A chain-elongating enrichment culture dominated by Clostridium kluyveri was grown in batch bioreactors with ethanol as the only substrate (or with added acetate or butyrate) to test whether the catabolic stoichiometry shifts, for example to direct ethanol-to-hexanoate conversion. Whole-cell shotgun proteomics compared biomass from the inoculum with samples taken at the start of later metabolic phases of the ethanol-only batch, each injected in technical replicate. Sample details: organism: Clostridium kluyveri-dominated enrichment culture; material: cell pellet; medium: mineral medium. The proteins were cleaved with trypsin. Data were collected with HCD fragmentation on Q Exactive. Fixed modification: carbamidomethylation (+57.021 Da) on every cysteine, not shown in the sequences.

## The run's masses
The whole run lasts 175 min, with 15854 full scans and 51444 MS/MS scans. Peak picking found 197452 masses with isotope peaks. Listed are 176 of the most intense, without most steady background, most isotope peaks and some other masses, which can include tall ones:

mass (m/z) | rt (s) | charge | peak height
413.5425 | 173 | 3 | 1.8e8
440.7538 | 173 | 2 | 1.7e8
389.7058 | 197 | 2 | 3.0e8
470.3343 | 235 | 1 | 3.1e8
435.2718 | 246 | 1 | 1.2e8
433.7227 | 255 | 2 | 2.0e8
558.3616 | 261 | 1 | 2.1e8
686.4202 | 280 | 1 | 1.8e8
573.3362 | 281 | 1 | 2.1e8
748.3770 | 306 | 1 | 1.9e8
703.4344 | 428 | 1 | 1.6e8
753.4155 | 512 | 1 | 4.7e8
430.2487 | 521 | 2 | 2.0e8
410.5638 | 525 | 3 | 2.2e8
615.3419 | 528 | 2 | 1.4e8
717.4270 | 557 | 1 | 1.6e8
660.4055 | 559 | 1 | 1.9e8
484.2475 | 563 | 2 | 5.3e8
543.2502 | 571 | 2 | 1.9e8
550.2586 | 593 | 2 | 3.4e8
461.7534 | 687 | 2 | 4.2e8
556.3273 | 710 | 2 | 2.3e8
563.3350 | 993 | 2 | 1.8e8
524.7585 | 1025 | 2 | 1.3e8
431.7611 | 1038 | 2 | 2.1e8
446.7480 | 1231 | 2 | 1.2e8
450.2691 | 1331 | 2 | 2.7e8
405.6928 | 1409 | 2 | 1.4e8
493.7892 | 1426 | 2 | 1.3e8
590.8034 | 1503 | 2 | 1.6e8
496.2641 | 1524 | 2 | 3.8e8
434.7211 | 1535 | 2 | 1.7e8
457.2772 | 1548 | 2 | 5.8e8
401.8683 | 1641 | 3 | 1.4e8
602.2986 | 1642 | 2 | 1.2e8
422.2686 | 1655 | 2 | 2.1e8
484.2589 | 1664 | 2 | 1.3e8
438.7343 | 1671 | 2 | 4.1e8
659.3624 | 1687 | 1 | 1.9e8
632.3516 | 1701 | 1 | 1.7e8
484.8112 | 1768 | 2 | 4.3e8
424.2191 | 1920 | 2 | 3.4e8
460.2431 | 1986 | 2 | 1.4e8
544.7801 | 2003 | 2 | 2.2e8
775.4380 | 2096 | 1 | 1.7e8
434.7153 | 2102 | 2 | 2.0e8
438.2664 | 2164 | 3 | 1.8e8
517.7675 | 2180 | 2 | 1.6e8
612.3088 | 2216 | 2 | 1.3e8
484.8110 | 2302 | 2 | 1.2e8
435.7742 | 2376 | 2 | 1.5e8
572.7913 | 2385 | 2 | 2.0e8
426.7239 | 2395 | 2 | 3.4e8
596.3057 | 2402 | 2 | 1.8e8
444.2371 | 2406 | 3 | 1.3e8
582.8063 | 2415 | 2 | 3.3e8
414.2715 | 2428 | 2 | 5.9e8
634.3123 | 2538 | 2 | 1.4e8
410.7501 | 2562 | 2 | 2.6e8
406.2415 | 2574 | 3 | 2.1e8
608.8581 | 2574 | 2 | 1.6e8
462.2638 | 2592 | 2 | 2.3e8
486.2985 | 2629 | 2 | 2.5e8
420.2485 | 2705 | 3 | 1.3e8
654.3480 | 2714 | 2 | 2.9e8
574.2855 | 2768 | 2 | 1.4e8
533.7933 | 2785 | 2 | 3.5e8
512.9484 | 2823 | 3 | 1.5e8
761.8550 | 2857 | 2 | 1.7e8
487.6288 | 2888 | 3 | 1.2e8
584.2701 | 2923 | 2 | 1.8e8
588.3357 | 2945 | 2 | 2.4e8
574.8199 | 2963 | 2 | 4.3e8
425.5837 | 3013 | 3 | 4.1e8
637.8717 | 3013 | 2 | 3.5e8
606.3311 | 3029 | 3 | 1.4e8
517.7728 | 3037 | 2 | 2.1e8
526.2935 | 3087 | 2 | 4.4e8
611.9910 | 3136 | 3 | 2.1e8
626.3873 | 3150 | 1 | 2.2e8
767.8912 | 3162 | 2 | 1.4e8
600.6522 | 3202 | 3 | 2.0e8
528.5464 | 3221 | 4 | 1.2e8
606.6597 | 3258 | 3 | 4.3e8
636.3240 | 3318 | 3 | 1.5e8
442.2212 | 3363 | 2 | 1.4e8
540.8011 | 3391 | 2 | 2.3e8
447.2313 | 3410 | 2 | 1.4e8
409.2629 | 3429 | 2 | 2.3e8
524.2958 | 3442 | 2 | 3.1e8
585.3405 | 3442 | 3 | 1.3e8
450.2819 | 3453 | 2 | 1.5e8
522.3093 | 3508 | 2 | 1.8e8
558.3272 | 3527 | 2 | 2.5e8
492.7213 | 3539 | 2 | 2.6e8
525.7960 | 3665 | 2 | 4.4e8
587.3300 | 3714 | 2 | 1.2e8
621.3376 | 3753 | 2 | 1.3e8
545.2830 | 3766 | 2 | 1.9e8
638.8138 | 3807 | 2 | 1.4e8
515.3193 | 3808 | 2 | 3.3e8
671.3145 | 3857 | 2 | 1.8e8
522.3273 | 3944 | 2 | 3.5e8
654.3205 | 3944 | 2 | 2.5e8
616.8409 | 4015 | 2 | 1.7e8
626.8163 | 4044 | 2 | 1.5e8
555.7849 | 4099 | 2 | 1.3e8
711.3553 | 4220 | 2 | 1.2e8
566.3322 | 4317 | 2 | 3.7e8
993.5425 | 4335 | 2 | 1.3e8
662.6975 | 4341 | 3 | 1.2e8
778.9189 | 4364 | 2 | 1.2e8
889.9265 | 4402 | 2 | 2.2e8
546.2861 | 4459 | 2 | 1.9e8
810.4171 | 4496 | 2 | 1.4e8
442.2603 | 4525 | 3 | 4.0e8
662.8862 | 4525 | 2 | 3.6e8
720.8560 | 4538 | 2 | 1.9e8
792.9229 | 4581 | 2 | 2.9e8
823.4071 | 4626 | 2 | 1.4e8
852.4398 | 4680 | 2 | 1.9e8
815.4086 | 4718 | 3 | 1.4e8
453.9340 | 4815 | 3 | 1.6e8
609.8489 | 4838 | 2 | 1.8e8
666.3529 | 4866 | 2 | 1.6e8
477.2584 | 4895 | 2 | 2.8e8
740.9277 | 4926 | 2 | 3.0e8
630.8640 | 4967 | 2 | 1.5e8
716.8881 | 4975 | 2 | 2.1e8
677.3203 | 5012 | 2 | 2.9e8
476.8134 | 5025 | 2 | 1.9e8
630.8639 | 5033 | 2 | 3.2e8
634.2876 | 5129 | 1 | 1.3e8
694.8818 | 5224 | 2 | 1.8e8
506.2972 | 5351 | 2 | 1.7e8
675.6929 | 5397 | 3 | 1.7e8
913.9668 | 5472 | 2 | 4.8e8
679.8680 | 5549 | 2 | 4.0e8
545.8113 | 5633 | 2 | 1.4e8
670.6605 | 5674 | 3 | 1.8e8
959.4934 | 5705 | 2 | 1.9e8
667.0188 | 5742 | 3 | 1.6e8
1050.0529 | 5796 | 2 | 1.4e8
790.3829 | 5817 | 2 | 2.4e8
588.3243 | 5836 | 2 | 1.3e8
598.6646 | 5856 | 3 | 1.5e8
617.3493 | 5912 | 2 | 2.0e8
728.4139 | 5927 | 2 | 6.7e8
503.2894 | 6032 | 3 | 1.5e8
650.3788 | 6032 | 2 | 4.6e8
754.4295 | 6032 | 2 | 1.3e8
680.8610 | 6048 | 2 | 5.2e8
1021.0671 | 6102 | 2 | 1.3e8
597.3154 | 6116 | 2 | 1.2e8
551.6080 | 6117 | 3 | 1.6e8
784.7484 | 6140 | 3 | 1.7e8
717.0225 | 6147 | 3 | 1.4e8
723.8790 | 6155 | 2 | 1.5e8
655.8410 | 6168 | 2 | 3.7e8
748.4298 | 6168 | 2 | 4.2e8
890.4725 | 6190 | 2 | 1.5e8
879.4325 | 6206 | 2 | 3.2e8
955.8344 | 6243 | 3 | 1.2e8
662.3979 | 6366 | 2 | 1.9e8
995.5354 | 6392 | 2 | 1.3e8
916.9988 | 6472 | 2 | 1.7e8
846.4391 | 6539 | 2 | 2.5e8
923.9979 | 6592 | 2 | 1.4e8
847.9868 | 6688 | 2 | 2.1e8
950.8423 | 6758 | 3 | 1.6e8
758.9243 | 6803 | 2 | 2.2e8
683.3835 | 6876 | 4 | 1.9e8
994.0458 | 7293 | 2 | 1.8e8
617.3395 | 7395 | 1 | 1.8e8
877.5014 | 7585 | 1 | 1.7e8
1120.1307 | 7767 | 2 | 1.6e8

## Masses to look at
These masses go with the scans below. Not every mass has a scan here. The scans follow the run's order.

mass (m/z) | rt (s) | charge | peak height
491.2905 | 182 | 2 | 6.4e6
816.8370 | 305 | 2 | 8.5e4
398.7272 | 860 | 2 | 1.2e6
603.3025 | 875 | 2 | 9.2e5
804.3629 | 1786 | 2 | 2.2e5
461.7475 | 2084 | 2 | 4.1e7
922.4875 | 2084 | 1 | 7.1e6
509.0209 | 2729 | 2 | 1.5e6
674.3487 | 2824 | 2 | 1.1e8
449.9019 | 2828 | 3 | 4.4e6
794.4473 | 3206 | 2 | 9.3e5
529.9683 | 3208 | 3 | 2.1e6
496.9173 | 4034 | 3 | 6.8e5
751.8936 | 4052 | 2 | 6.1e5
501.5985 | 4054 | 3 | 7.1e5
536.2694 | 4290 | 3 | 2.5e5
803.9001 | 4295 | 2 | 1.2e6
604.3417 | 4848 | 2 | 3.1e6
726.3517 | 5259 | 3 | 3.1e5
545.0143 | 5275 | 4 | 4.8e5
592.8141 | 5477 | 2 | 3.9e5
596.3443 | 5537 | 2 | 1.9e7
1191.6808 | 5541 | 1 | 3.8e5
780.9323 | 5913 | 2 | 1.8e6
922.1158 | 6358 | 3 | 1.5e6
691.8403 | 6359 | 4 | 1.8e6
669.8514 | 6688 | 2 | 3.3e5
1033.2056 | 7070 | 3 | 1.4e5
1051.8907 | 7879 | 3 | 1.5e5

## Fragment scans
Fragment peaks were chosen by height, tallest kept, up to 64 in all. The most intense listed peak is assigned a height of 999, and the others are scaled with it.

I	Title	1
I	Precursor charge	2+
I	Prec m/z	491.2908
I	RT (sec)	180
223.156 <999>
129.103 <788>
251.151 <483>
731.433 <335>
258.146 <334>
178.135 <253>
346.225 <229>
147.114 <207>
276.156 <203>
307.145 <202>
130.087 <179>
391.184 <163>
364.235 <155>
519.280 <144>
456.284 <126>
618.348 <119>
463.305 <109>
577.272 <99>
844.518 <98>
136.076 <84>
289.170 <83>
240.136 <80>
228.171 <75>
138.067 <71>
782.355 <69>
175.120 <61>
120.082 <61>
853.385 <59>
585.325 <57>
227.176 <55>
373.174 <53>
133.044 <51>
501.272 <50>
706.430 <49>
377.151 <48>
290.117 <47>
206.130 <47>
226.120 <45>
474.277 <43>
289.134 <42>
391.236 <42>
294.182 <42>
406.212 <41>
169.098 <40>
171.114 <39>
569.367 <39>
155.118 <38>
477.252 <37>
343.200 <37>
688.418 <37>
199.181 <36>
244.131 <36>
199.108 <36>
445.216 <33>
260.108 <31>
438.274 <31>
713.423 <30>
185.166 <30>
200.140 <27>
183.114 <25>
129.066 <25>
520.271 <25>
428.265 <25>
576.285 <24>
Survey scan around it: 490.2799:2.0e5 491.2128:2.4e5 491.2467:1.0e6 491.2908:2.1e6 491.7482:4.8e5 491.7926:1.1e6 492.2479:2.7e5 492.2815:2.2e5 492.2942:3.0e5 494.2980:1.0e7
Likeliest peptide: HIIVKDEK
Assignment confidence: 0.99
Peaks accounted for:
mz,ion
129.103,y1-H2O
130.087,y1-NH3
147.114,y1
199.181,internal II-CO
223.156,a2
227.176,internal II
228.171,internal VK
244.131,internal KD
251.151,b2
258.146,y2-H2O
276.156,y2
343.200,internal VKD
346.225,b3-H2O
364.235,b3
373.174,y3-H2O
391.184,y3
456.284,internal IVKD
463.305,b4
501.272,y4-H2O
519.280,y4
618.348,y5
688.418,b6-H2O
706.430,b6
713.423,y6-H2O
731.433,y6
844.518,y7

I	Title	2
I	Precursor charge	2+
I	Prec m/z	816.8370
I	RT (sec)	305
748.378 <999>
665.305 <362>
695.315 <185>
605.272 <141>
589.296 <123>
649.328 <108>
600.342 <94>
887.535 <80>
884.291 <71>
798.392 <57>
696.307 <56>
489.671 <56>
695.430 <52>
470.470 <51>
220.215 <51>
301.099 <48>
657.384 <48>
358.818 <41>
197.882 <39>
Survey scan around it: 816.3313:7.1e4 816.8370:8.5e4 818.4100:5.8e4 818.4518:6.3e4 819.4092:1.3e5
Likeliest peptide: no confident match

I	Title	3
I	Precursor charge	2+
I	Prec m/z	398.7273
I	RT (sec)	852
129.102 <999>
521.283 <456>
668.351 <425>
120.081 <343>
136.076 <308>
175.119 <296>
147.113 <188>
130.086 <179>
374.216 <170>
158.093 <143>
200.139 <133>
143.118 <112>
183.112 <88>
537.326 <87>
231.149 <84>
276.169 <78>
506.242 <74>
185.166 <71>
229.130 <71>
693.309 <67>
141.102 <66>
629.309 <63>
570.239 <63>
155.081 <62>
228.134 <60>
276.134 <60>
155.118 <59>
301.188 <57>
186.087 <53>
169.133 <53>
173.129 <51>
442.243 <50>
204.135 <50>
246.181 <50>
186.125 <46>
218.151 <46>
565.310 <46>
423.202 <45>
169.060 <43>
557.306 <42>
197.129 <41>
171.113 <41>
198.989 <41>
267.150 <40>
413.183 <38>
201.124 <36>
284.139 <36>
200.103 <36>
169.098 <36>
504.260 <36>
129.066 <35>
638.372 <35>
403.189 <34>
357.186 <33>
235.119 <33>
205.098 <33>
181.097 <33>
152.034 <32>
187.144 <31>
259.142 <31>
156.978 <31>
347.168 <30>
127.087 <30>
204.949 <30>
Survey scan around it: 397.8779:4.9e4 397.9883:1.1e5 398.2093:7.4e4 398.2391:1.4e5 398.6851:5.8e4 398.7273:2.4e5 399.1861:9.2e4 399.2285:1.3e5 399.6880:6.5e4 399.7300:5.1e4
Likeliest peptide: KFFGAAR
Assignment confidence: 0.95
Peaks accounted for:
mz,ion
120.081,Imm-F
158.093,y1-NH3
175.119,y1
200.103,internal GAA
229.130,y2-NH3
259.142,b2-NH3
267.150,b5-H2O++
276.134,internal FGA
276.169,b2
357.186,y4-NH3
374.216,y4
423.202,internal FFGA
504.260,y5-NH3
521.283,y5
668.351,y6

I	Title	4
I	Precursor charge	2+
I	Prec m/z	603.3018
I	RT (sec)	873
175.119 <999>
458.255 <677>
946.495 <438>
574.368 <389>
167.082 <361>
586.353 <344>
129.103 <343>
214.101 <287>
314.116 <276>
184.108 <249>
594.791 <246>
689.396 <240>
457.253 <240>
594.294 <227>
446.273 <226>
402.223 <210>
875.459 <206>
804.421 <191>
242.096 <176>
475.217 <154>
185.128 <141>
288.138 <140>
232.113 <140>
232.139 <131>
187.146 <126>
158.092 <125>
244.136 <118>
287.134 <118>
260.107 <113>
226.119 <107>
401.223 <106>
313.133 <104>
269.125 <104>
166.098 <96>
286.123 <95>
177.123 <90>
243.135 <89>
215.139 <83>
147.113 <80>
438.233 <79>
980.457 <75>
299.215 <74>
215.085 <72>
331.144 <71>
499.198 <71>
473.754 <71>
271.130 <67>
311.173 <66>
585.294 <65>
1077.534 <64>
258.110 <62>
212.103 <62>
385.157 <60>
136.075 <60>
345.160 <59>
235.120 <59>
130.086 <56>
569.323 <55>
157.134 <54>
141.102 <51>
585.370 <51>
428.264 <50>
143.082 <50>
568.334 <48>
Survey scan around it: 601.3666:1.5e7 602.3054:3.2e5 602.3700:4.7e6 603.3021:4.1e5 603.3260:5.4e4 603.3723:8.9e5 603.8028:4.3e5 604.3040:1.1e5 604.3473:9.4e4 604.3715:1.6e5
Likeliest peptide: QMAADN(+0.98)KTLGR
Assignment confidence: 0.99
Peaks accounted for:
mz,ion
143.082,internal AA
158.092,y1-NH3
175.119,y1
187.146,internal TL-CO
215.139,internal TL
232.113,a2
232.139,y2
242.096,b2-H2O
258.110,internal AAD
260.107,b2
313.133,b3-H2O
314.116,b3-NH3
331.144,b3
385.157,b4-NH3
428.264,y4-H2O
438.233,y8++
446.273,y4
473.754,y9++
499.198,b5-H2O
574.368,y5
594.294,precursor-H2O++
594.791,precursor-NH3++
689.396,y6
804.421,y7
875.459,y8
946.495,y9
1077.534,y10

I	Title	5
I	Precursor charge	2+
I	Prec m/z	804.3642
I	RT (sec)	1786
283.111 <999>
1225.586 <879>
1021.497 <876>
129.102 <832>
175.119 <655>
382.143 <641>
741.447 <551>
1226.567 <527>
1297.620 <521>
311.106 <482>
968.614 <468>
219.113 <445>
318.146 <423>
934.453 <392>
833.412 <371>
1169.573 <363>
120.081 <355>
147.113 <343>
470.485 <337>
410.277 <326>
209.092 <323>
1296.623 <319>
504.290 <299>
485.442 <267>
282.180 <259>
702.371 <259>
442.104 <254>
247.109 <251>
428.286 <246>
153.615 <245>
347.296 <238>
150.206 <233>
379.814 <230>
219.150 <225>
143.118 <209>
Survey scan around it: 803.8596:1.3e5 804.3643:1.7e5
Likeliest peptide: M(+15.99)YAGFSTAEESNKR via the M+1 peak
Assignment confidence: 0.99
Peaks accounted for:
mz,ion
120.081,Imm-F
175.119,y1
247.109,b2-CH4SO
283.111,a2
311.106,b2
318.146,b3-CH4SO
382.143,b3
504.290,y4
833.412,y7
934.453,y8
1021.497,y9
1225.586,y11
1296.623,y12
1297.620,y12 13C

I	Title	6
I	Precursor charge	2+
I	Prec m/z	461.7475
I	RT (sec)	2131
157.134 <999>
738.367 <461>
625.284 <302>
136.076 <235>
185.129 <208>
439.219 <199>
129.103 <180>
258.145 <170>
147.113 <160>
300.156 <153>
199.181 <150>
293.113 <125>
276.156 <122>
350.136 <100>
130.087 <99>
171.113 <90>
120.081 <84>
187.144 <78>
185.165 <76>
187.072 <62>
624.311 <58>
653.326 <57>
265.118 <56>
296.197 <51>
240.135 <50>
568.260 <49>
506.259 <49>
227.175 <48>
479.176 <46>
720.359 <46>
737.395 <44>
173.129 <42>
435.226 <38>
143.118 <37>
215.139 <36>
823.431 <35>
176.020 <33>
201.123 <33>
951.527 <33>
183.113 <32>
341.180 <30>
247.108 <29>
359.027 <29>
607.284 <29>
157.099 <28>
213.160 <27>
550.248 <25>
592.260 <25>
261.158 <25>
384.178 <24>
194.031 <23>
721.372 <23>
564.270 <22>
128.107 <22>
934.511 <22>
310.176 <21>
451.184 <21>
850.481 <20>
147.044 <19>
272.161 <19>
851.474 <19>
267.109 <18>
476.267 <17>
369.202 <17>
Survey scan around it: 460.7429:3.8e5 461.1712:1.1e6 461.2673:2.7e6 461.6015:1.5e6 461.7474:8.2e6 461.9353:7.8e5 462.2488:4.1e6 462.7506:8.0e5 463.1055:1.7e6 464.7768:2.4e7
Likeliest peptide: AILGEYEK
Assignment confidence: 0.99
Peaks accounted for:
mz,ion
129.103,y1-H2O
130.087,y1-NH3
136.076,Imm-Y
143.118,internal LG-CO
147.113,y1
157.134,a2
171.113,internal LG
185.129,b2
187.072,internal GE
199.181,internal IL-CO
227.175,internal IL
258.145,y2-H2O
265.118,internal EY-CO
276.156,y2
293.113,internal EY
300.156,internal LGE
350.136,internal GEY
439.219,y3
479.176,internal GEYE
550.248,y4-H2O
568.260,y4
625.284,y5
720.359,y6-H2O
738.367,y6

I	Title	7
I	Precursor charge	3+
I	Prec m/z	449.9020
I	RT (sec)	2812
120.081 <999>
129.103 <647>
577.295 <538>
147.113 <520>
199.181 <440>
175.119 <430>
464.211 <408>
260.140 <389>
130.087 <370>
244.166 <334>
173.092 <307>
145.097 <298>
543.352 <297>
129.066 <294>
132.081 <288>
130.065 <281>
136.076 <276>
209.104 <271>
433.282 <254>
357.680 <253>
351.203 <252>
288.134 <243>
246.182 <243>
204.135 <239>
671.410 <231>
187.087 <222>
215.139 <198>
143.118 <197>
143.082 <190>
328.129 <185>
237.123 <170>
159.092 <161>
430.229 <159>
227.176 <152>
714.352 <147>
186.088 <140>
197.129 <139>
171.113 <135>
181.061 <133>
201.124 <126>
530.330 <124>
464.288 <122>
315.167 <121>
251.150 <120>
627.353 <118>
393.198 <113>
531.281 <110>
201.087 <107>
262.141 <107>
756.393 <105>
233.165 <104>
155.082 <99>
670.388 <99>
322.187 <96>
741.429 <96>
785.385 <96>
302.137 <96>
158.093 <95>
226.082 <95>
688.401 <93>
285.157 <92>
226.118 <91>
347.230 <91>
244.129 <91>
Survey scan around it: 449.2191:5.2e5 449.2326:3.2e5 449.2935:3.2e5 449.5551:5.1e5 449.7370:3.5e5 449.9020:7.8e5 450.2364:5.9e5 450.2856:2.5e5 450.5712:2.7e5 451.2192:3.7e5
Likeliest peptide: TWTAEAGTNAVVK
Assignment confidence: 0.90
Peaks accounted for:
mz,ion
129.103,y1-H2O
130.087,y1-NH3
147.113,y1
159.092,Imm-W
246.182,y2
260.140,a2
288.134,b2
530.330,y5
670.388,y7-H2O
688.401,y7
741.429,y8-H2O

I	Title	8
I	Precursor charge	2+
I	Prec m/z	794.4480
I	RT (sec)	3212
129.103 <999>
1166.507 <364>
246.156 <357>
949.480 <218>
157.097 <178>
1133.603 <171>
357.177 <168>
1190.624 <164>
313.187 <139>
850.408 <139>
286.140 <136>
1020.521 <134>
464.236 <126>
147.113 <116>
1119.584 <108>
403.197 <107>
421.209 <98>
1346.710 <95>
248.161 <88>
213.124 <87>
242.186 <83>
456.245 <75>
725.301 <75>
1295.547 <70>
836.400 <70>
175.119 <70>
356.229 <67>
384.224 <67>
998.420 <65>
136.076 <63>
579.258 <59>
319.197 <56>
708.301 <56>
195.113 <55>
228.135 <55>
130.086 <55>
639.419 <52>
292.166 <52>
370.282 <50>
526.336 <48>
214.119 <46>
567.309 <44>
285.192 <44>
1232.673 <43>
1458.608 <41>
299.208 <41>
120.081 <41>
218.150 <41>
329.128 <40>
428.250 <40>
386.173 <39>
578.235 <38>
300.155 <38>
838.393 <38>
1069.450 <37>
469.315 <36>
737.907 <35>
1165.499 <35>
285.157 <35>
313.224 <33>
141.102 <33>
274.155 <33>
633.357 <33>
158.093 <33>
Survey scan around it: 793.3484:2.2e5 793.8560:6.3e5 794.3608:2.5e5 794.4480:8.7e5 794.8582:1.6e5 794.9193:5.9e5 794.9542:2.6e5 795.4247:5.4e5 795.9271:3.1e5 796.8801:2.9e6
Likeliest peptide: IKGVAGIVGCSNLTAK
Assignment confidence: 0.99
Peaks accounted for:
mz,ion
129.103,y1-H2O
130.086,y1-NH3
147.113,y1
218.150,y2
228.135,internal GVA
242.186,b2
285.157,internal GVAG
285.192,internal KGV
299.208,b3
319.197,y3
356.229,internal KGVA
469.315,b5
526.336,b6
633.357,y6
639.419,b7
737.907,y15++
850.408,y8
949.480,y9
1119.584,y11
1190.624,y12
1346.710,y14

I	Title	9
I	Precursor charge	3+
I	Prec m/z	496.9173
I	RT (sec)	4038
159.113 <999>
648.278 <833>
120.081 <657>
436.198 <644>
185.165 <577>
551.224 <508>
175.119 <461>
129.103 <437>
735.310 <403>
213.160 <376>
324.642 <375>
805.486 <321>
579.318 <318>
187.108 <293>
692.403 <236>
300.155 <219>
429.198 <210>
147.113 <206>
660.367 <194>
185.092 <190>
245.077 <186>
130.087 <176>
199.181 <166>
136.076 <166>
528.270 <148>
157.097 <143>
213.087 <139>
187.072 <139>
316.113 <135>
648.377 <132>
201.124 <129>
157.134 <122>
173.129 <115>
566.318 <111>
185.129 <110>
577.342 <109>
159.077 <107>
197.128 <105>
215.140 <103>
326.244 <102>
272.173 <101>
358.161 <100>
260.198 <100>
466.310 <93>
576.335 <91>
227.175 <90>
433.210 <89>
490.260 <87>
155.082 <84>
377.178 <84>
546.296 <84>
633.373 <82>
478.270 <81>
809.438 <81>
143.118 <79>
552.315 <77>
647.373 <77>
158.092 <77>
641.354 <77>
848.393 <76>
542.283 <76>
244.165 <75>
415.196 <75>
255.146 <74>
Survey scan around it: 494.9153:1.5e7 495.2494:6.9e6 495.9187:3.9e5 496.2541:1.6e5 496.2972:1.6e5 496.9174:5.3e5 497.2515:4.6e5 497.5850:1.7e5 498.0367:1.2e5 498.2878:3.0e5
Likeliest peptide: IVLADEISPDTCR
Assignment confidence: 0.99
Peaks accounted for:
mz,ion
158.092,y1-NH3
175.119,y1
185.165,a2
213.160,b2
300.155,internal LAD
316.113,internal ADE
324.642,y5++
326.244,b3
358.161,internal DEI
429.198,internal LADE
436.198,y3
551.224,y4
641.354,b6
648.278,y5
735.310,y6
848.393,y7

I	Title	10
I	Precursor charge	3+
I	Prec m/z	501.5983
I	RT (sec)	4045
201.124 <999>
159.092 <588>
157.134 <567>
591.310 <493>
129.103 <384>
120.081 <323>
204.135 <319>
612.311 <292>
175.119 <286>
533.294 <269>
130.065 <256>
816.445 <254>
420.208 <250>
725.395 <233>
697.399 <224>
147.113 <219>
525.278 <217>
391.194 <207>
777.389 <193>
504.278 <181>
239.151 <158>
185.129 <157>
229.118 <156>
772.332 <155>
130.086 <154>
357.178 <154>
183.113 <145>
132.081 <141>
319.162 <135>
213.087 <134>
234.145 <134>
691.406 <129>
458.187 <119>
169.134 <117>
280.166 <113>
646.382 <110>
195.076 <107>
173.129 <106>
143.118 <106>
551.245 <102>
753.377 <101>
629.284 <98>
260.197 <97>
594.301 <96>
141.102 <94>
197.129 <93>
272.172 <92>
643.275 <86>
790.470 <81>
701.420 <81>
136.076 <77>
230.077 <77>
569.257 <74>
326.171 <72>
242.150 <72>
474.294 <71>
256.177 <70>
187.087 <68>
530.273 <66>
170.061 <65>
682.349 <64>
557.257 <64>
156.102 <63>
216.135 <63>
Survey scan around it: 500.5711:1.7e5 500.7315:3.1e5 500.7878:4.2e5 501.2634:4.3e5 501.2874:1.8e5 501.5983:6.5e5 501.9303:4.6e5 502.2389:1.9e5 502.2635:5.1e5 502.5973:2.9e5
Likeliest peptide: VRPGDSLWSISER via the M+1 peak
Assignment confidence: 0.99
Peaks accounted for:
mz,ion
120.081,b2-NH3++
159.092,Imm-W
175.119,y1
239.151,b2-NH3
256.177,b2
391.194,y3
504.278,y4
525.278,b5
591.310,y5
594.301,b6-H2O
612.311,b6
697.399,a7
725.395,b7
777.389,y6

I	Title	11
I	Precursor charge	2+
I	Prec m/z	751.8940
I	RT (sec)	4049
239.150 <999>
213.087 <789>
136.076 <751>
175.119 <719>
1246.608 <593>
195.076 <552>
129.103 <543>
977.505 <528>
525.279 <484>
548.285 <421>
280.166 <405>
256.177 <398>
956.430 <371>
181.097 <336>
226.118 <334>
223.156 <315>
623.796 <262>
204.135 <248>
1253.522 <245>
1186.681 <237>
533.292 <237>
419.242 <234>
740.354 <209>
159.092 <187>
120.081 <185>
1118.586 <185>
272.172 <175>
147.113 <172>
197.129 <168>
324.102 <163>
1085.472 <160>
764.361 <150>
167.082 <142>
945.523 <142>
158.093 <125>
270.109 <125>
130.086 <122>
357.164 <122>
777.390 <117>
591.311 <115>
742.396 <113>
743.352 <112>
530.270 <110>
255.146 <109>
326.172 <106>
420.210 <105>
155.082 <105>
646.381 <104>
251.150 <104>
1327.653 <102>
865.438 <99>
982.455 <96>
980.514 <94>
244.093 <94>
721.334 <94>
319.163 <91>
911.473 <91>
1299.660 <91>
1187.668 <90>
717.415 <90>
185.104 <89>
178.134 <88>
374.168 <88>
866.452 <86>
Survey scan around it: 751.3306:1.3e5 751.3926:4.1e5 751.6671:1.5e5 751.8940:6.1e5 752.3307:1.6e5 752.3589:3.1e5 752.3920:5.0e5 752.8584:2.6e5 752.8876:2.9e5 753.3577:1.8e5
Likeliest peptide: VRPGDSLWSISER via the M+1 peak
Assignment confidence: 0.90
Peaks accounted for:
mz,ion
158.093,y1-NH3
159.092,Imm-W
175.119,y1
239.150,b2-NH3
256.177,b2
270.109,internal PGD
374.168,y3-NH3
525.279,b5
591.311,y5
777.390,y6
911.473,b8
977.505,y8
1246.608,y11

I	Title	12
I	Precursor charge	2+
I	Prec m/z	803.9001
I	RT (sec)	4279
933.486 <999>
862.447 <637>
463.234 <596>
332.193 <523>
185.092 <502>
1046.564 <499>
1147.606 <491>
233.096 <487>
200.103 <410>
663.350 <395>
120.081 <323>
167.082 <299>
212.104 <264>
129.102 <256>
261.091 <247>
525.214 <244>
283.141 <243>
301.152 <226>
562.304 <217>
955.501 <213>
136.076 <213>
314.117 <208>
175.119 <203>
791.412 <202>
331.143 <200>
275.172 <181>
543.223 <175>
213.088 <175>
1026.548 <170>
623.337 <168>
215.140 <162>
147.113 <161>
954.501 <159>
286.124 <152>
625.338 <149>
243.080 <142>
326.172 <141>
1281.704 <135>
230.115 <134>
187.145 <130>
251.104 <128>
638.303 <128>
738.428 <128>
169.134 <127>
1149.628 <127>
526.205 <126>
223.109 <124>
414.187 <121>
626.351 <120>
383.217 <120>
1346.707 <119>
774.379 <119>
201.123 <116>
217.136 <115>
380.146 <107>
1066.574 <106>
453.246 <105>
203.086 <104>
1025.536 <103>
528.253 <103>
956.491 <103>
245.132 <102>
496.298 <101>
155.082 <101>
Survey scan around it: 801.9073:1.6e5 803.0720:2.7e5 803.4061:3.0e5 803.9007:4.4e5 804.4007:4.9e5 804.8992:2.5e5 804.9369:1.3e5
Likeliest peptide: EMAQTLAAQTVMGGAK
Assignment confidence: 0.99
Peaks accounted for:
mz,ion
129.102,y1-H2O
147.113,y1
187.145,internal TL-CO
200.103,internal AQ
201.123,y2-NH3
203.086,internal MA
212.104,internal QT-H2O
215.140,internal TL
230.115,internal QT
233.096,a2
243.080,b2-H2O
261.091,b2
275.172,y3
283.141,internal AQT-H2O
301.152,internal AQT
314.117,b3-H2O
331.143,internal MAQ
332.193,y4
463.234,y5
543.223,b5-H2O
562.304,y6
663.350,y7
774.379,y8-NH3
791.412,y8
862.447,y9
933.486,y10
1046.564,y11
1147.606,y12
1346.707,y14

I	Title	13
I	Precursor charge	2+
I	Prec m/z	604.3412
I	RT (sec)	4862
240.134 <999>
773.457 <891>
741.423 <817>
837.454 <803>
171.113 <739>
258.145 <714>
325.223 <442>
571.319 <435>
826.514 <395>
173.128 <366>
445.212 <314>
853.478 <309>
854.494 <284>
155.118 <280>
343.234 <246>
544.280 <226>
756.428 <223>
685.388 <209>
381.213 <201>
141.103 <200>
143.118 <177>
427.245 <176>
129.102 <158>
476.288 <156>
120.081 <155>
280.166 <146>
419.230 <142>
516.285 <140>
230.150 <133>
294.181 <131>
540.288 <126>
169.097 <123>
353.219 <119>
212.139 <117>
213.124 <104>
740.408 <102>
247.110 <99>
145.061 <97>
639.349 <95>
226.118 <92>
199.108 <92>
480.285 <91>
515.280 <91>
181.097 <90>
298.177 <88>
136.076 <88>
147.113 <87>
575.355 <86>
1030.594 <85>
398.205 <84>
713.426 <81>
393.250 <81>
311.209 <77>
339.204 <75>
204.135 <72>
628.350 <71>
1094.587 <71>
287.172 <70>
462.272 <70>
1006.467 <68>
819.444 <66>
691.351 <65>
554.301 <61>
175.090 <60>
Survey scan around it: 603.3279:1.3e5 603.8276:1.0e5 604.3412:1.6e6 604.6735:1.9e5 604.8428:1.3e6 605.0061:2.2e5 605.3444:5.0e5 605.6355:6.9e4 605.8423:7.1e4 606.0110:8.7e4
Likeliest peptide: IGSIPTVM(+15.99)VFK
Assignment confidence: 0.99
Peaks accounted for:
mz,ion
120.081,Imm-F
129.102,y1-H2O
143.118,a2
147.113,y1
171.113,b2
230.150,a3
240.134,b3-H2O
258.145,b3
280.166,internal SIP-H2O
294.181,y2
298.177,internal SIP
353.219,b4-H2O
393.250,y3
419.230,y7++
445.212,internal PTVM(+15.99)
476.288,y4-CH4SO
540.288,y4
544.280,internal PTVM(+15.99)V
575.355,y5-CH4SO
639.349,y5
691.351,internal PTVM(+15.99)VF
740.408,y6
773.457,y7-CH4SO
819.444,y7-H2O
837.454,y7
1030.594,y10-CH4SO
1094.587,y10

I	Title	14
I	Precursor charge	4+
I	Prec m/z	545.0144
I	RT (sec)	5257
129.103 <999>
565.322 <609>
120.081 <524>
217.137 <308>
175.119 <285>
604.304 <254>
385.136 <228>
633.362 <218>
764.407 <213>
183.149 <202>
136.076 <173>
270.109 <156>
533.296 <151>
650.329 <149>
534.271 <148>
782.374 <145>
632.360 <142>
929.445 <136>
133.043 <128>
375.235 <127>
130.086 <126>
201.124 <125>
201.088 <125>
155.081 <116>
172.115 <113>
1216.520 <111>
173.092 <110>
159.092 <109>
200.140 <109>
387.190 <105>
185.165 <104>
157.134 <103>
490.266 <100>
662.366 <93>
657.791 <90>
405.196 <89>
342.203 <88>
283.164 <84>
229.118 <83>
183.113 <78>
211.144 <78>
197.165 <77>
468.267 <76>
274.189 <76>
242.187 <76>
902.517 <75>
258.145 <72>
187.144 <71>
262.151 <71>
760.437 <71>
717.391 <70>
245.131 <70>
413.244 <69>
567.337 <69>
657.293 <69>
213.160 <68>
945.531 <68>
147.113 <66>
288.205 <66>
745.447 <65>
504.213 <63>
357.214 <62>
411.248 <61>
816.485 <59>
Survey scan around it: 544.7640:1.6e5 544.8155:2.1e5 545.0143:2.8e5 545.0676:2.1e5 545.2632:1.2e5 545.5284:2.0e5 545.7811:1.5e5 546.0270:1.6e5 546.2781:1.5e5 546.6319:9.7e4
Likeliest peptide: KYDLLMVPGDDFGCPGHVR via the M+1 peak
Assignment confidence: 0.99
Peaks accounted for:
mz,ion
120.081,Imm-F
133.043,Imm-C(cam)
136.076,Imm-Y
175.119,y1
270.109,internal PGD
274.189,y2
283.164,y5++
342.203,internal DLL
385.136,internal PGDD
411.248,y3
468.267,y4
565.322,y5
633.362,b5
657.293,y12++
657.791,y12++ 13C
764.407,b6
782.374,y7
929.445,y8
1216.520,y11

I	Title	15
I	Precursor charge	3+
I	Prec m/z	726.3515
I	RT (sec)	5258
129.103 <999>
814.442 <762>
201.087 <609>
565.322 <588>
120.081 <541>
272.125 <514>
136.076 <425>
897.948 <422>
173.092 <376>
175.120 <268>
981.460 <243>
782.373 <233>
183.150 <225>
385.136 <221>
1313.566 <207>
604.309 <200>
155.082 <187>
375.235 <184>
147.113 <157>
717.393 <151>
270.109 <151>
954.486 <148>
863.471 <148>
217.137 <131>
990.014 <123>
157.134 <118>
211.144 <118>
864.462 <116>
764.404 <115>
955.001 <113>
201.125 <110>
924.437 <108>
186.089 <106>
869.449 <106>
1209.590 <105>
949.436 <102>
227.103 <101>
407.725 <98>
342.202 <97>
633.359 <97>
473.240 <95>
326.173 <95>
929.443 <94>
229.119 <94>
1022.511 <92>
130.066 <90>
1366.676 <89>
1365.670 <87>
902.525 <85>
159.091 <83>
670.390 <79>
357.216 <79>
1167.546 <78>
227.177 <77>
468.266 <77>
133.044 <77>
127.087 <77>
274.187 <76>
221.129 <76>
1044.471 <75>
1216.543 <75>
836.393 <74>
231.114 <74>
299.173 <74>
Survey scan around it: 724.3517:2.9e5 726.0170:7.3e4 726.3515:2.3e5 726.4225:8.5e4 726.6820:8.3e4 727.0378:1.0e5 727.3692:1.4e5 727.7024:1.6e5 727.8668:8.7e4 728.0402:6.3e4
Likeliest peptide: KYDLLMVPGDDFGCPGHVR via the M+1 peak
Assignment confidence: 0.99
Peaks accounted for:
mz,ion
120.081,Imm-F
133.044,Imm-C(cam)
136.076,Imm-Y
175.120,y1
270.109,internal PGD
274.187,y2
342.202,internal DLL
385.136,internal PGDD
468.266,y4
473.240,internal DLLM
565.322,y5
633.359,b5
764.404,b6
782.373,y7
863.471,b7
929.443,y8
1044.471,y9
1313.566,y12

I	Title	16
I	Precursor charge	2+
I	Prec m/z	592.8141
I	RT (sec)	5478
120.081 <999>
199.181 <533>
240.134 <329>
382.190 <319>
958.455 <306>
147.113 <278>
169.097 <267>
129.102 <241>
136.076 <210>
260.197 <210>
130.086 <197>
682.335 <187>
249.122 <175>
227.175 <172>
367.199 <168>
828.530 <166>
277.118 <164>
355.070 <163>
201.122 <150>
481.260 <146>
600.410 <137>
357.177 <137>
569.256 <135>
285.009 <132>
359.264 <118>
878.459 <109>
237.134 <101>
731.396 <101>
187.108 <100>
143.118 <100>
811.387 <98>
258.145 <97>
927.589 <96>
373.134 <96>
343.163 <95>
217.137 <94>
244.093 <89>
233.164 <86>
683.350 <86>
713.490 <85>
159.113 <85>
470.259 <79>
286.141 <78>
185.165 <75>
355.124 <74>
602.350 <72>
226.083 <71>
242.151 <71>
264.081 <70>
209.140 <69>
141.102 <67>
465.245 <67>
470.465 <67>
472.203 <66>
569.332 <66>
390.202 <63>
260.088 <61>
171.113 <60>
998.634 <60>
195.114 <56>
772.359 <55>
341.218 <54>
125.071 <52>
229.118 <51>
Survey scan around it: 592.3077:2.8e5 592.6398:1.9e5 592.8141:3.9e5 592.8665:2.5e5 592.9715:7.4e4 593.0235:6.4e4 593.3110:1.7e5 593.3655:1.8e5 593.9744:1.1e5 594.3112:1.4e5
Likeliest peptide: LLFELSDGYK
Assignment confidence: 0.99
Peaks accounted for:
mz,ion
120.081,Imm-F
129.102,y1-H2O
130.086,y1-NH3
136.076,Imm-Y
147.113,y1
199.181,a2
227.175,b2
260.088,internal SDG
367.199,y3
390.202,internal LFE
569.256,y5
682.335,y6
811.387,y7
958.455,y8

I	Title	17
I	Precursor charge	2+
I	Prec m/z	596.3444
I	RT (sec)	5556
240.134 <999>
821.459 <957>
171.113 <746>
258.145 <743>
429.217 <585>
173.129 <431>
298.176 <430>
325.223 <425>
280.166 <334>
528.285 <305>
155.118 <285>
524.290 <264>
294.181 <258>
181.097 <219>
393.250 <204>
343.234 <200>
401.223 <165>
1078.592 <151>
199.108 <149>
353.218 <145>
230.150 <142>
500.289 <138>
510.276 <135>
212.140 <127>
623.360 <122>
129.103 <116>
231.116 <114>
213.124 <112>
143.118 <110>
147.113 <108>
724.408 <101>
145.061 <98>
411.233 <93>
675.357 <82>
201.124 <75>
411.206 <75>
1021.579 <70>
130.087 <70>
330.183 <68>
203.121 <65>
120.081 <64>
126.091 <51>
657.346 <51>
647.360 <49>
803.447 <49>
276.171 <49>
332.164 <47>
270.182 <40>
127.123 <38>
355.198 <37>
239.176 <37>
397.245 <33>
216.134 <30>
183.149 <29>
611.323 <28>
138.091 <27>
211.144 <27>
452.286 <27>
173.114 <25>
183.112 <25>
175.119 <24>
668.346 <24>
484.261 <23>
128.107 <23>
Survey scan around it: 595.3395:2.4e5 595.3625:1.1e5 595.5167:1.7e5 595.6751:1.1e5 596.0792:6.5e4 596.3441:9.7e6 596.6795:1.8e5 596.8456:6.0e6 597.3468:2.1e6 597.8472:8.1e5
Relative to scan 13, the neutral mass is about 15.99 Da lighter. Shared peaks include that scan's b2, b3, y1, y2 and y3. Moved by the same mass, divided by the ion's charge: that scan's y4 to 524.290, y5 to 623.360, y6 to 724.408, y7 to 821.459, y7++ to 411.233.
Likeliest peptide: IGSIPTVMVFK
Assignment confidence: 0.99
Peaks accounted for:
mz,ion
120.081,Imm-F
129.103,y1-H2O
130.087,y1-NH3
143.118,a2
145.061,internal GS
147.113,y1
171.113,b2
173.129,internal SI-CO
181.097,internal PT-H2O
183.112,internal SI-H2O
183.149,internal IP-CO
199.108,internal PT
201.124,internal SI
203.121,internal VM-CO
211.144,internal IP
230.150,a3
231.116,internal VM
240.134,b3-H2O
258.145,b3
276.171,y2-H2O
280.166,internal SIP-H2O
294.181,y2
298.176,internal SIP
330.183,internal VMV
332.164,internal TVM
353.218,b4-H2O
355.198,internal GSIP
393.250,y3
411.233,y7++
429.217,internal PTVM
524.290,y4
528.285,internal PTVMV
623.360,y5
675.357,internal PTVMVF
724.408,y6
803.447,y7-H2O
821.459,y7
1021.579,y9
1078.592,y10

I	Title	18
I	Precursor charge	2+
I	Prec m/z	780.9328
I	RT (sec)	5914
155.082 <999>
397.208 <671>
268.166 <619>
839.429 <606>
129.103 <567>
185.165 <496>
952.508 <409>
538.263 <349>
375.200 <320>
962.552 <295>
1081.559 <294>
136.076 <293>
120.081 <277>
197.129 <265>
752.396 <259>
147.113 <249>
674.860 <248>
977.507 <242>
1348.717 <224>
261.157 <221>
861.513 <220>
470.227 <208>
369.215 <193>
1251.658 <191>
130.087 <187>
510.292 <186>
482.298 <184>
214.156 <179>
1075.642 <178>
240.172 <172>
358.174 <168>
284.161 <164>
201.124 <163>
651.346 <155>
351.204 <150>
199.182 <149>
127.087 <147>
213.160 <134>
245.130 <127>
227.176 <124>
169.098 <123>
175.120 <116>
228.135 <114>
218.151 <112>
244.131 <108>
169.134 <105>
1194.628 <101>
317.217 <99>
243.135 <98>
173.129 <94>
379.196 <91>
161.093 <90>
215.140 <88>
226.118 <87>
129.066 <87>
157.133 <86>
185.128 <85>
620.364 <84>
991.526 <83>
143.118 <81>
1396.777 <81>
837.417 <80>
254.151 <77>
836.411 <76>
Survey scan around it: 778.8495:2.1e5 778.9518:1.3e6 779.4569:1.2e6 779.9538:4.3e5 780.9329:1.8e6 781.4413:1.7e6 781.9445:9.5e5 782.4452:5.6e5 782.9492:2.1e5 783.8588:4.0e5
Likeliest peptide: VIPGLELSTLYNNK
Assignment confidence: 0.99
Peaks accounted for:
mz,ion
129.103,y1-H2O
130.087,y1-NH3
136.076,Imm-Y
147.113,y1
185.165,a2
213.160,b2
244.131,y2-NH3
261.157,y2
268.166,internal IPG
358.174,y3-NH3
375.200,y3
397.208,internal PGLE
510.292,internal PGLEL
538.263,y4
651.346,y5
674.860,y12++
752.396,y6
839.429,y7
952.508,y8
1081.559,y9
1194.628,y10
1251.658,y11
1348.717,y12

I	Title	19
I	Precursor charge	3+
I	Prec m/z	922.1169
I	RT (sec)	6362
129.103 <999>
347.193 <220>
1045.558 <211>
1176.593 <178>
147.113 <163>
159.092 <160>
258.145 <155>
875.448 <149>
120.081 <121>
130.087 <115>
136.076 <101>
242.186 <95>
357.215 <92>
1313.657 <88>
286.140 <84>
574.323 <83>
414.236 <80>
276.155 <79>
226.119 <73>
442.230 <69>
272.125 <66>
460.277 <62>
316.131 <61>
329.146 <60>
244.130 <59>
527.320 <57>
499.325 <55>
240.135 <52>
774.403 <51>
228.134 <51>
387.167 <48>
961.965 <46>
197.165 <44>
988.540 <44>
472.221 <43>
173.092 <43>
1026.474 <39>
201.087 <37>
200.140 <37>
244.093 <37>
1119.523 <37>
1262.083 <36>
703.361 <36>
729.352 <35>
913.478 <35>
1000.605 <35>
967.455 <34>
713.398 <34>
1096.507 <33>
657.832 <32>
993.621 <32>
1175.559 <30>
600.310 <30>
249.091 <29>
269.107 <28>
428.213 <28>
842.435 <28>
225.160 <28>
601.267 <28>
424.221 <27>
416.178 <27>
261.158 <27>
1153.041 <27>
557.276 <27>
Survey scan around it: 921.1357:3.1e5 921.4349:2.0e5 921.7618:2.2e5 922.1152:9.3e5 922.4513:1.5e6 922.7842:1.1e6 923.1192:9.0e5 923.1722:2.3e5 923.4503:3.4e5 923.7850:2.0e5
Likeliest peptide: IKDGLWEAFNNYHMGITAENIAEK
Assignment confidence: 0.99
Peaks accounted for:
mz,ion
120.081,Imm-F
129.103,y1-H2O
130.087,y1-NH3
136.076,Imm-Y
147.113,y1
159.092,Imm-W
173.092,internal TA
200.140,internal NI-CO
201.087,internal EA
225.160,b2-NH3
228.134,internal NI
242.186,b2
244.093,internal EN
244.130,internal KD
258.145,y2-H2O
269.107,internal HM
276.155,y2
286.140,internal DGL
316.131,internal WE
347.193,y3
357.215,b3
387.167,internal WEA
414.236,b4
416.178,internal TAEN
428.213,internal AENI
460.277,y4
472.221,internal DGLW
499.325,a5
527.320,b5
574.323,y5
703.361,y6
713.398,b6
774.403,y7
842.435,b7
875.448,y8
913.478,b8
961.965,y17++
988.540,y9
1026.474,y18++
1045.558,y10
1119.523,y19++
1153.041,b20++
1176.593,y11
1262.083,y22++
1313.657,y12

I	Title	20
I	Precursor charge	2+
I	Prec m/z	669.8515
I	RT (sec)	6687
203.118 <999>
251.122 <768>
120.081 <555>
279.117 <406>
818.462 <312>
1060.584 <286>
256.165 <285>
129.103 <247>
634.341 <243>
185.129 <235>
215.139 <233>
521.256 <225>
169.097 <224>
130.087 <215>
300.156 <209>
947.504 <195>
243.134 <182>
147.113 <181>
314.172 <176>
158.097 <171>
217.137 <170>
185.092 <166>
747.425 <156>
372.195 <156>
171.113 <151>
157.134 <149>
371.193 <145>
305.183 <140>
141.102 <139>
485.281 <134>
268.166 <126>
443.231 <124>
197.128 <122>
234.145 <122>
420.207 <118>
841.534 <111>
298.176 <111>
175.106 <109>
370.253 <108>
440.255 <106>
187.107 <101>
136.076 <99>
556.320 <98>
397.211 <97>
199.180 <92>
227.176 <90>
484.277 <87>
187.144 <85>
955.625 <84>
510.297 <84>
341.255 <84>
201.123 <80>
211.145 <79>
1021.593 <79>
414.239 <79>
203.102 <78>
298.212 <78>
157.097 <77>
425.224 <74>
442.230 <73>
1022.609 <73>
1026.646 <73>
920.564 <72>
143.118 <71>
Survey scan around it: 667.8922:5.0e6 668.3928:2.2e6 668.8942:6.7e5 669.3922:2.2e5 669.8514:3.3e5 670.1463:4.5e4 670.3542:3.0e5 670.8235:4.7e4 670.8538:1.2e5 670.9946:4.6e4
Likeliest peptide: FMLEALLTDASK
Assignment confidence: 0.99
Peaks accounted for:
mz,ion
120.081,Imm-F
129.103,y1-H2O
130.087,y1-NH3
147.113,y1
234.145,y2
251.122,a2
279.117,b2
298.212,internal ALL
305.183,y3
314.172,internal LEA
420.207,y4
521.256,y5
634.341,y6
747.425,y7
947.504,y9
1060.584,y10

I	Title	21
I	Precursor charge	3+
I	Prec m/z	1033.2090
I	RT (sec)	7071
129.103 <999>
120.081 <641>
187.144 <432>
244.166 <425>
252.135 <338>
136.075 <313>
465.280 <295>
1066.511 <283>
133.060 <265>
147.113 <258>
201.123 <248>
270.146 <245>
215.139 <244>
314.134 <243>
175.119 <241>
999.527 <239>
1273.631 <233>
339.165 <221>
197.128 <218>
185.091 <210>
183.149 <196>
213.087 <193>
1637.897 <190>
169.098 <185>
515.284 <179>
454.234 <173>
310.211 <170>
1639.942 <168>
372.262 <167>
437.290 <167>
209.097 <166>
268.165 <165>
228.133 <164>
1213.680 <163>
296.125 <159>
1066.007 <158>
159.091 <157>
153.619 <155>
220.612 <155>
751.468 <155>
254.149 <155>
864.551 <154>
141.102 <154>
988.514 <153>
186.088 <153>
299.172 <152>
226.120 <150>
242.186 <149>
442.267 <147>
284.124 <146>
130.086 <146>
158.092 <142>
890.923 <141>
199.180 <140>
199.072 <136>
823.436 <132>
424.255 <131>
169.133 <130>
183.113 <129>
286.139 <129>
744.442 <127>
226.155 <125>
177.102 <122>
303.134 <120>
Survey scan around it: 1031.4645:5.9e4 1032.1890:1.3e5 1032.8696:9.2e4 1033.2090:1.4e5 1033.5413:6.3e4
Likeliest peptide: unknown

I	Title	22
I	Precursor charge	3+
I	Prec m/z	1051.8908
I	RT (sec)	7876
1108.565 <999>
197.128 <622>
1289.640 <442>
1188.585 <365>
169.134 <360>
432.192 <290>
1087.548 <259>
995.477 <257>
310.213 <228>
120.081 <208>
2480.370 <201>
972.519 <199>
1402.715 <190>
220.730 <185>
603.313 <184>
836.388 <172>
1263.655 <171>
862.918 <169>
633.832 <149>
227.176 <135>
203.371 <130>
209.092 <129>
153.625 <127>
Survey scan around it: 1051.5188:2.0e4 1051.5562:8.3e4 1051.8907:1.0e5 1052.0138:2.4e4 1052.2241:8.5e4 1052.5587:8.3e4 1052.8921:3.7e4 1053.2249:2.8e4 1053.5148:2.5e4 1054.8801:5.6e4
Likeliest peptide: GVAHVSLESDIPVIFSVLTTDNIEQAIER via the M+1 peak
Assignment confidence: 0.90
Peaks accounted for:
mz,ion
120.081,Imm-F
169.134,internal PV-CO
197.128,internal PV
310.213,internal IPV
603.313,b12++
972.519,y8
995.477,b10
1087.548,y9
1108.565,b11
1188.585,y10
1289.640,y11
1402.715,y12

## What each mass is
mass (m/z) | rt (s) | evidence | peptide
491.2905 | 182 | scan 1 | HIIVKDEK
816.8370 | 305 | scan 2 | unknown
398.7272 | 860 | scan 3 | KFFGAAR
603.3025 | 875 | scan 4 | QMAADN(+0.98)KTLGR
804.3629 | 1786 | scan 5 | M(+15.99)YAGFSTAEESNKR via the M+1 peak
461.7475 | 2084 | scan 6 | AILGEYEK
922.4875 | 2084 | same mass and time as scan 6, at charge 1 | AILGEYEK
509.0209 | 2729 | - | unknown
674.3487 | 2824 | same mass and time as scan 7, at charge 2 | TWTAEAGTNAVVK
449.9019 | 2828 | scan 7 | TWTAEAGTNAVVK
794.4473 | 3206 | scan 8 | IKGVAGIVGCSNLTAK
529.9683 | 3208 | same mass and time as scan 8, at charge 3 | IKGVAGIVGCSNLTAK
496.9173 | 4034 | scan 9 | IVLADEISPDTCR
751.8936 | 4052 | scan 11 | VRPGDSLWSISER via the M+1 peak
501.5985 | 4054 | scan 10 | VRPGDSLWSISER via the M+1 peak
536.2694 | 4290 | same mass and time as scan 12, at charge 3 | EMAQTLAAQTVMGGAK
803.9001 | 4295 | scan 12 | EMAQTLAAQTVMGGAK
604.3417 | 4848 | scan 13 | IGSIPTVM(+15.99)VFK
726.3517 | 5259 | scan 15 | KYDLLMVPGDDFGCPGHVR via the M+1 peak
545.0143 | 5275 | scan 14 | KYDLLMVPGDDFGCPGHVR via the M+1 peak
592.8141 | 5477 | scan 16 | LLFELSDGYK
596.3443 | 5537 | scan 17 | IGSIPTVMVFK
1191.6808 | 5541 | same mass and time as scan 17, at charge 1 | IGSIPTVMVFK
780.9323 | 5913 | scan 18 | VIPGLELSTLYNNK
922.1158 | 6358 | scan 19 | IKDGLWEAFNNYHMGITAENIAEK
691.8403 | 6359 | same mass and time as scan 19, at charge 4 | IKDGLWEAFNNYHMGITAENIAEK
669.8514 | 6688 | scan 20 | FMLEALLTDASK
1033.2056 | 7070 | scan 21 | unknown
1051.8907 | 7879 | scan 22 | GVAHVSLESDIPVIFSVLTTDNIEQAIER via the M+1 peak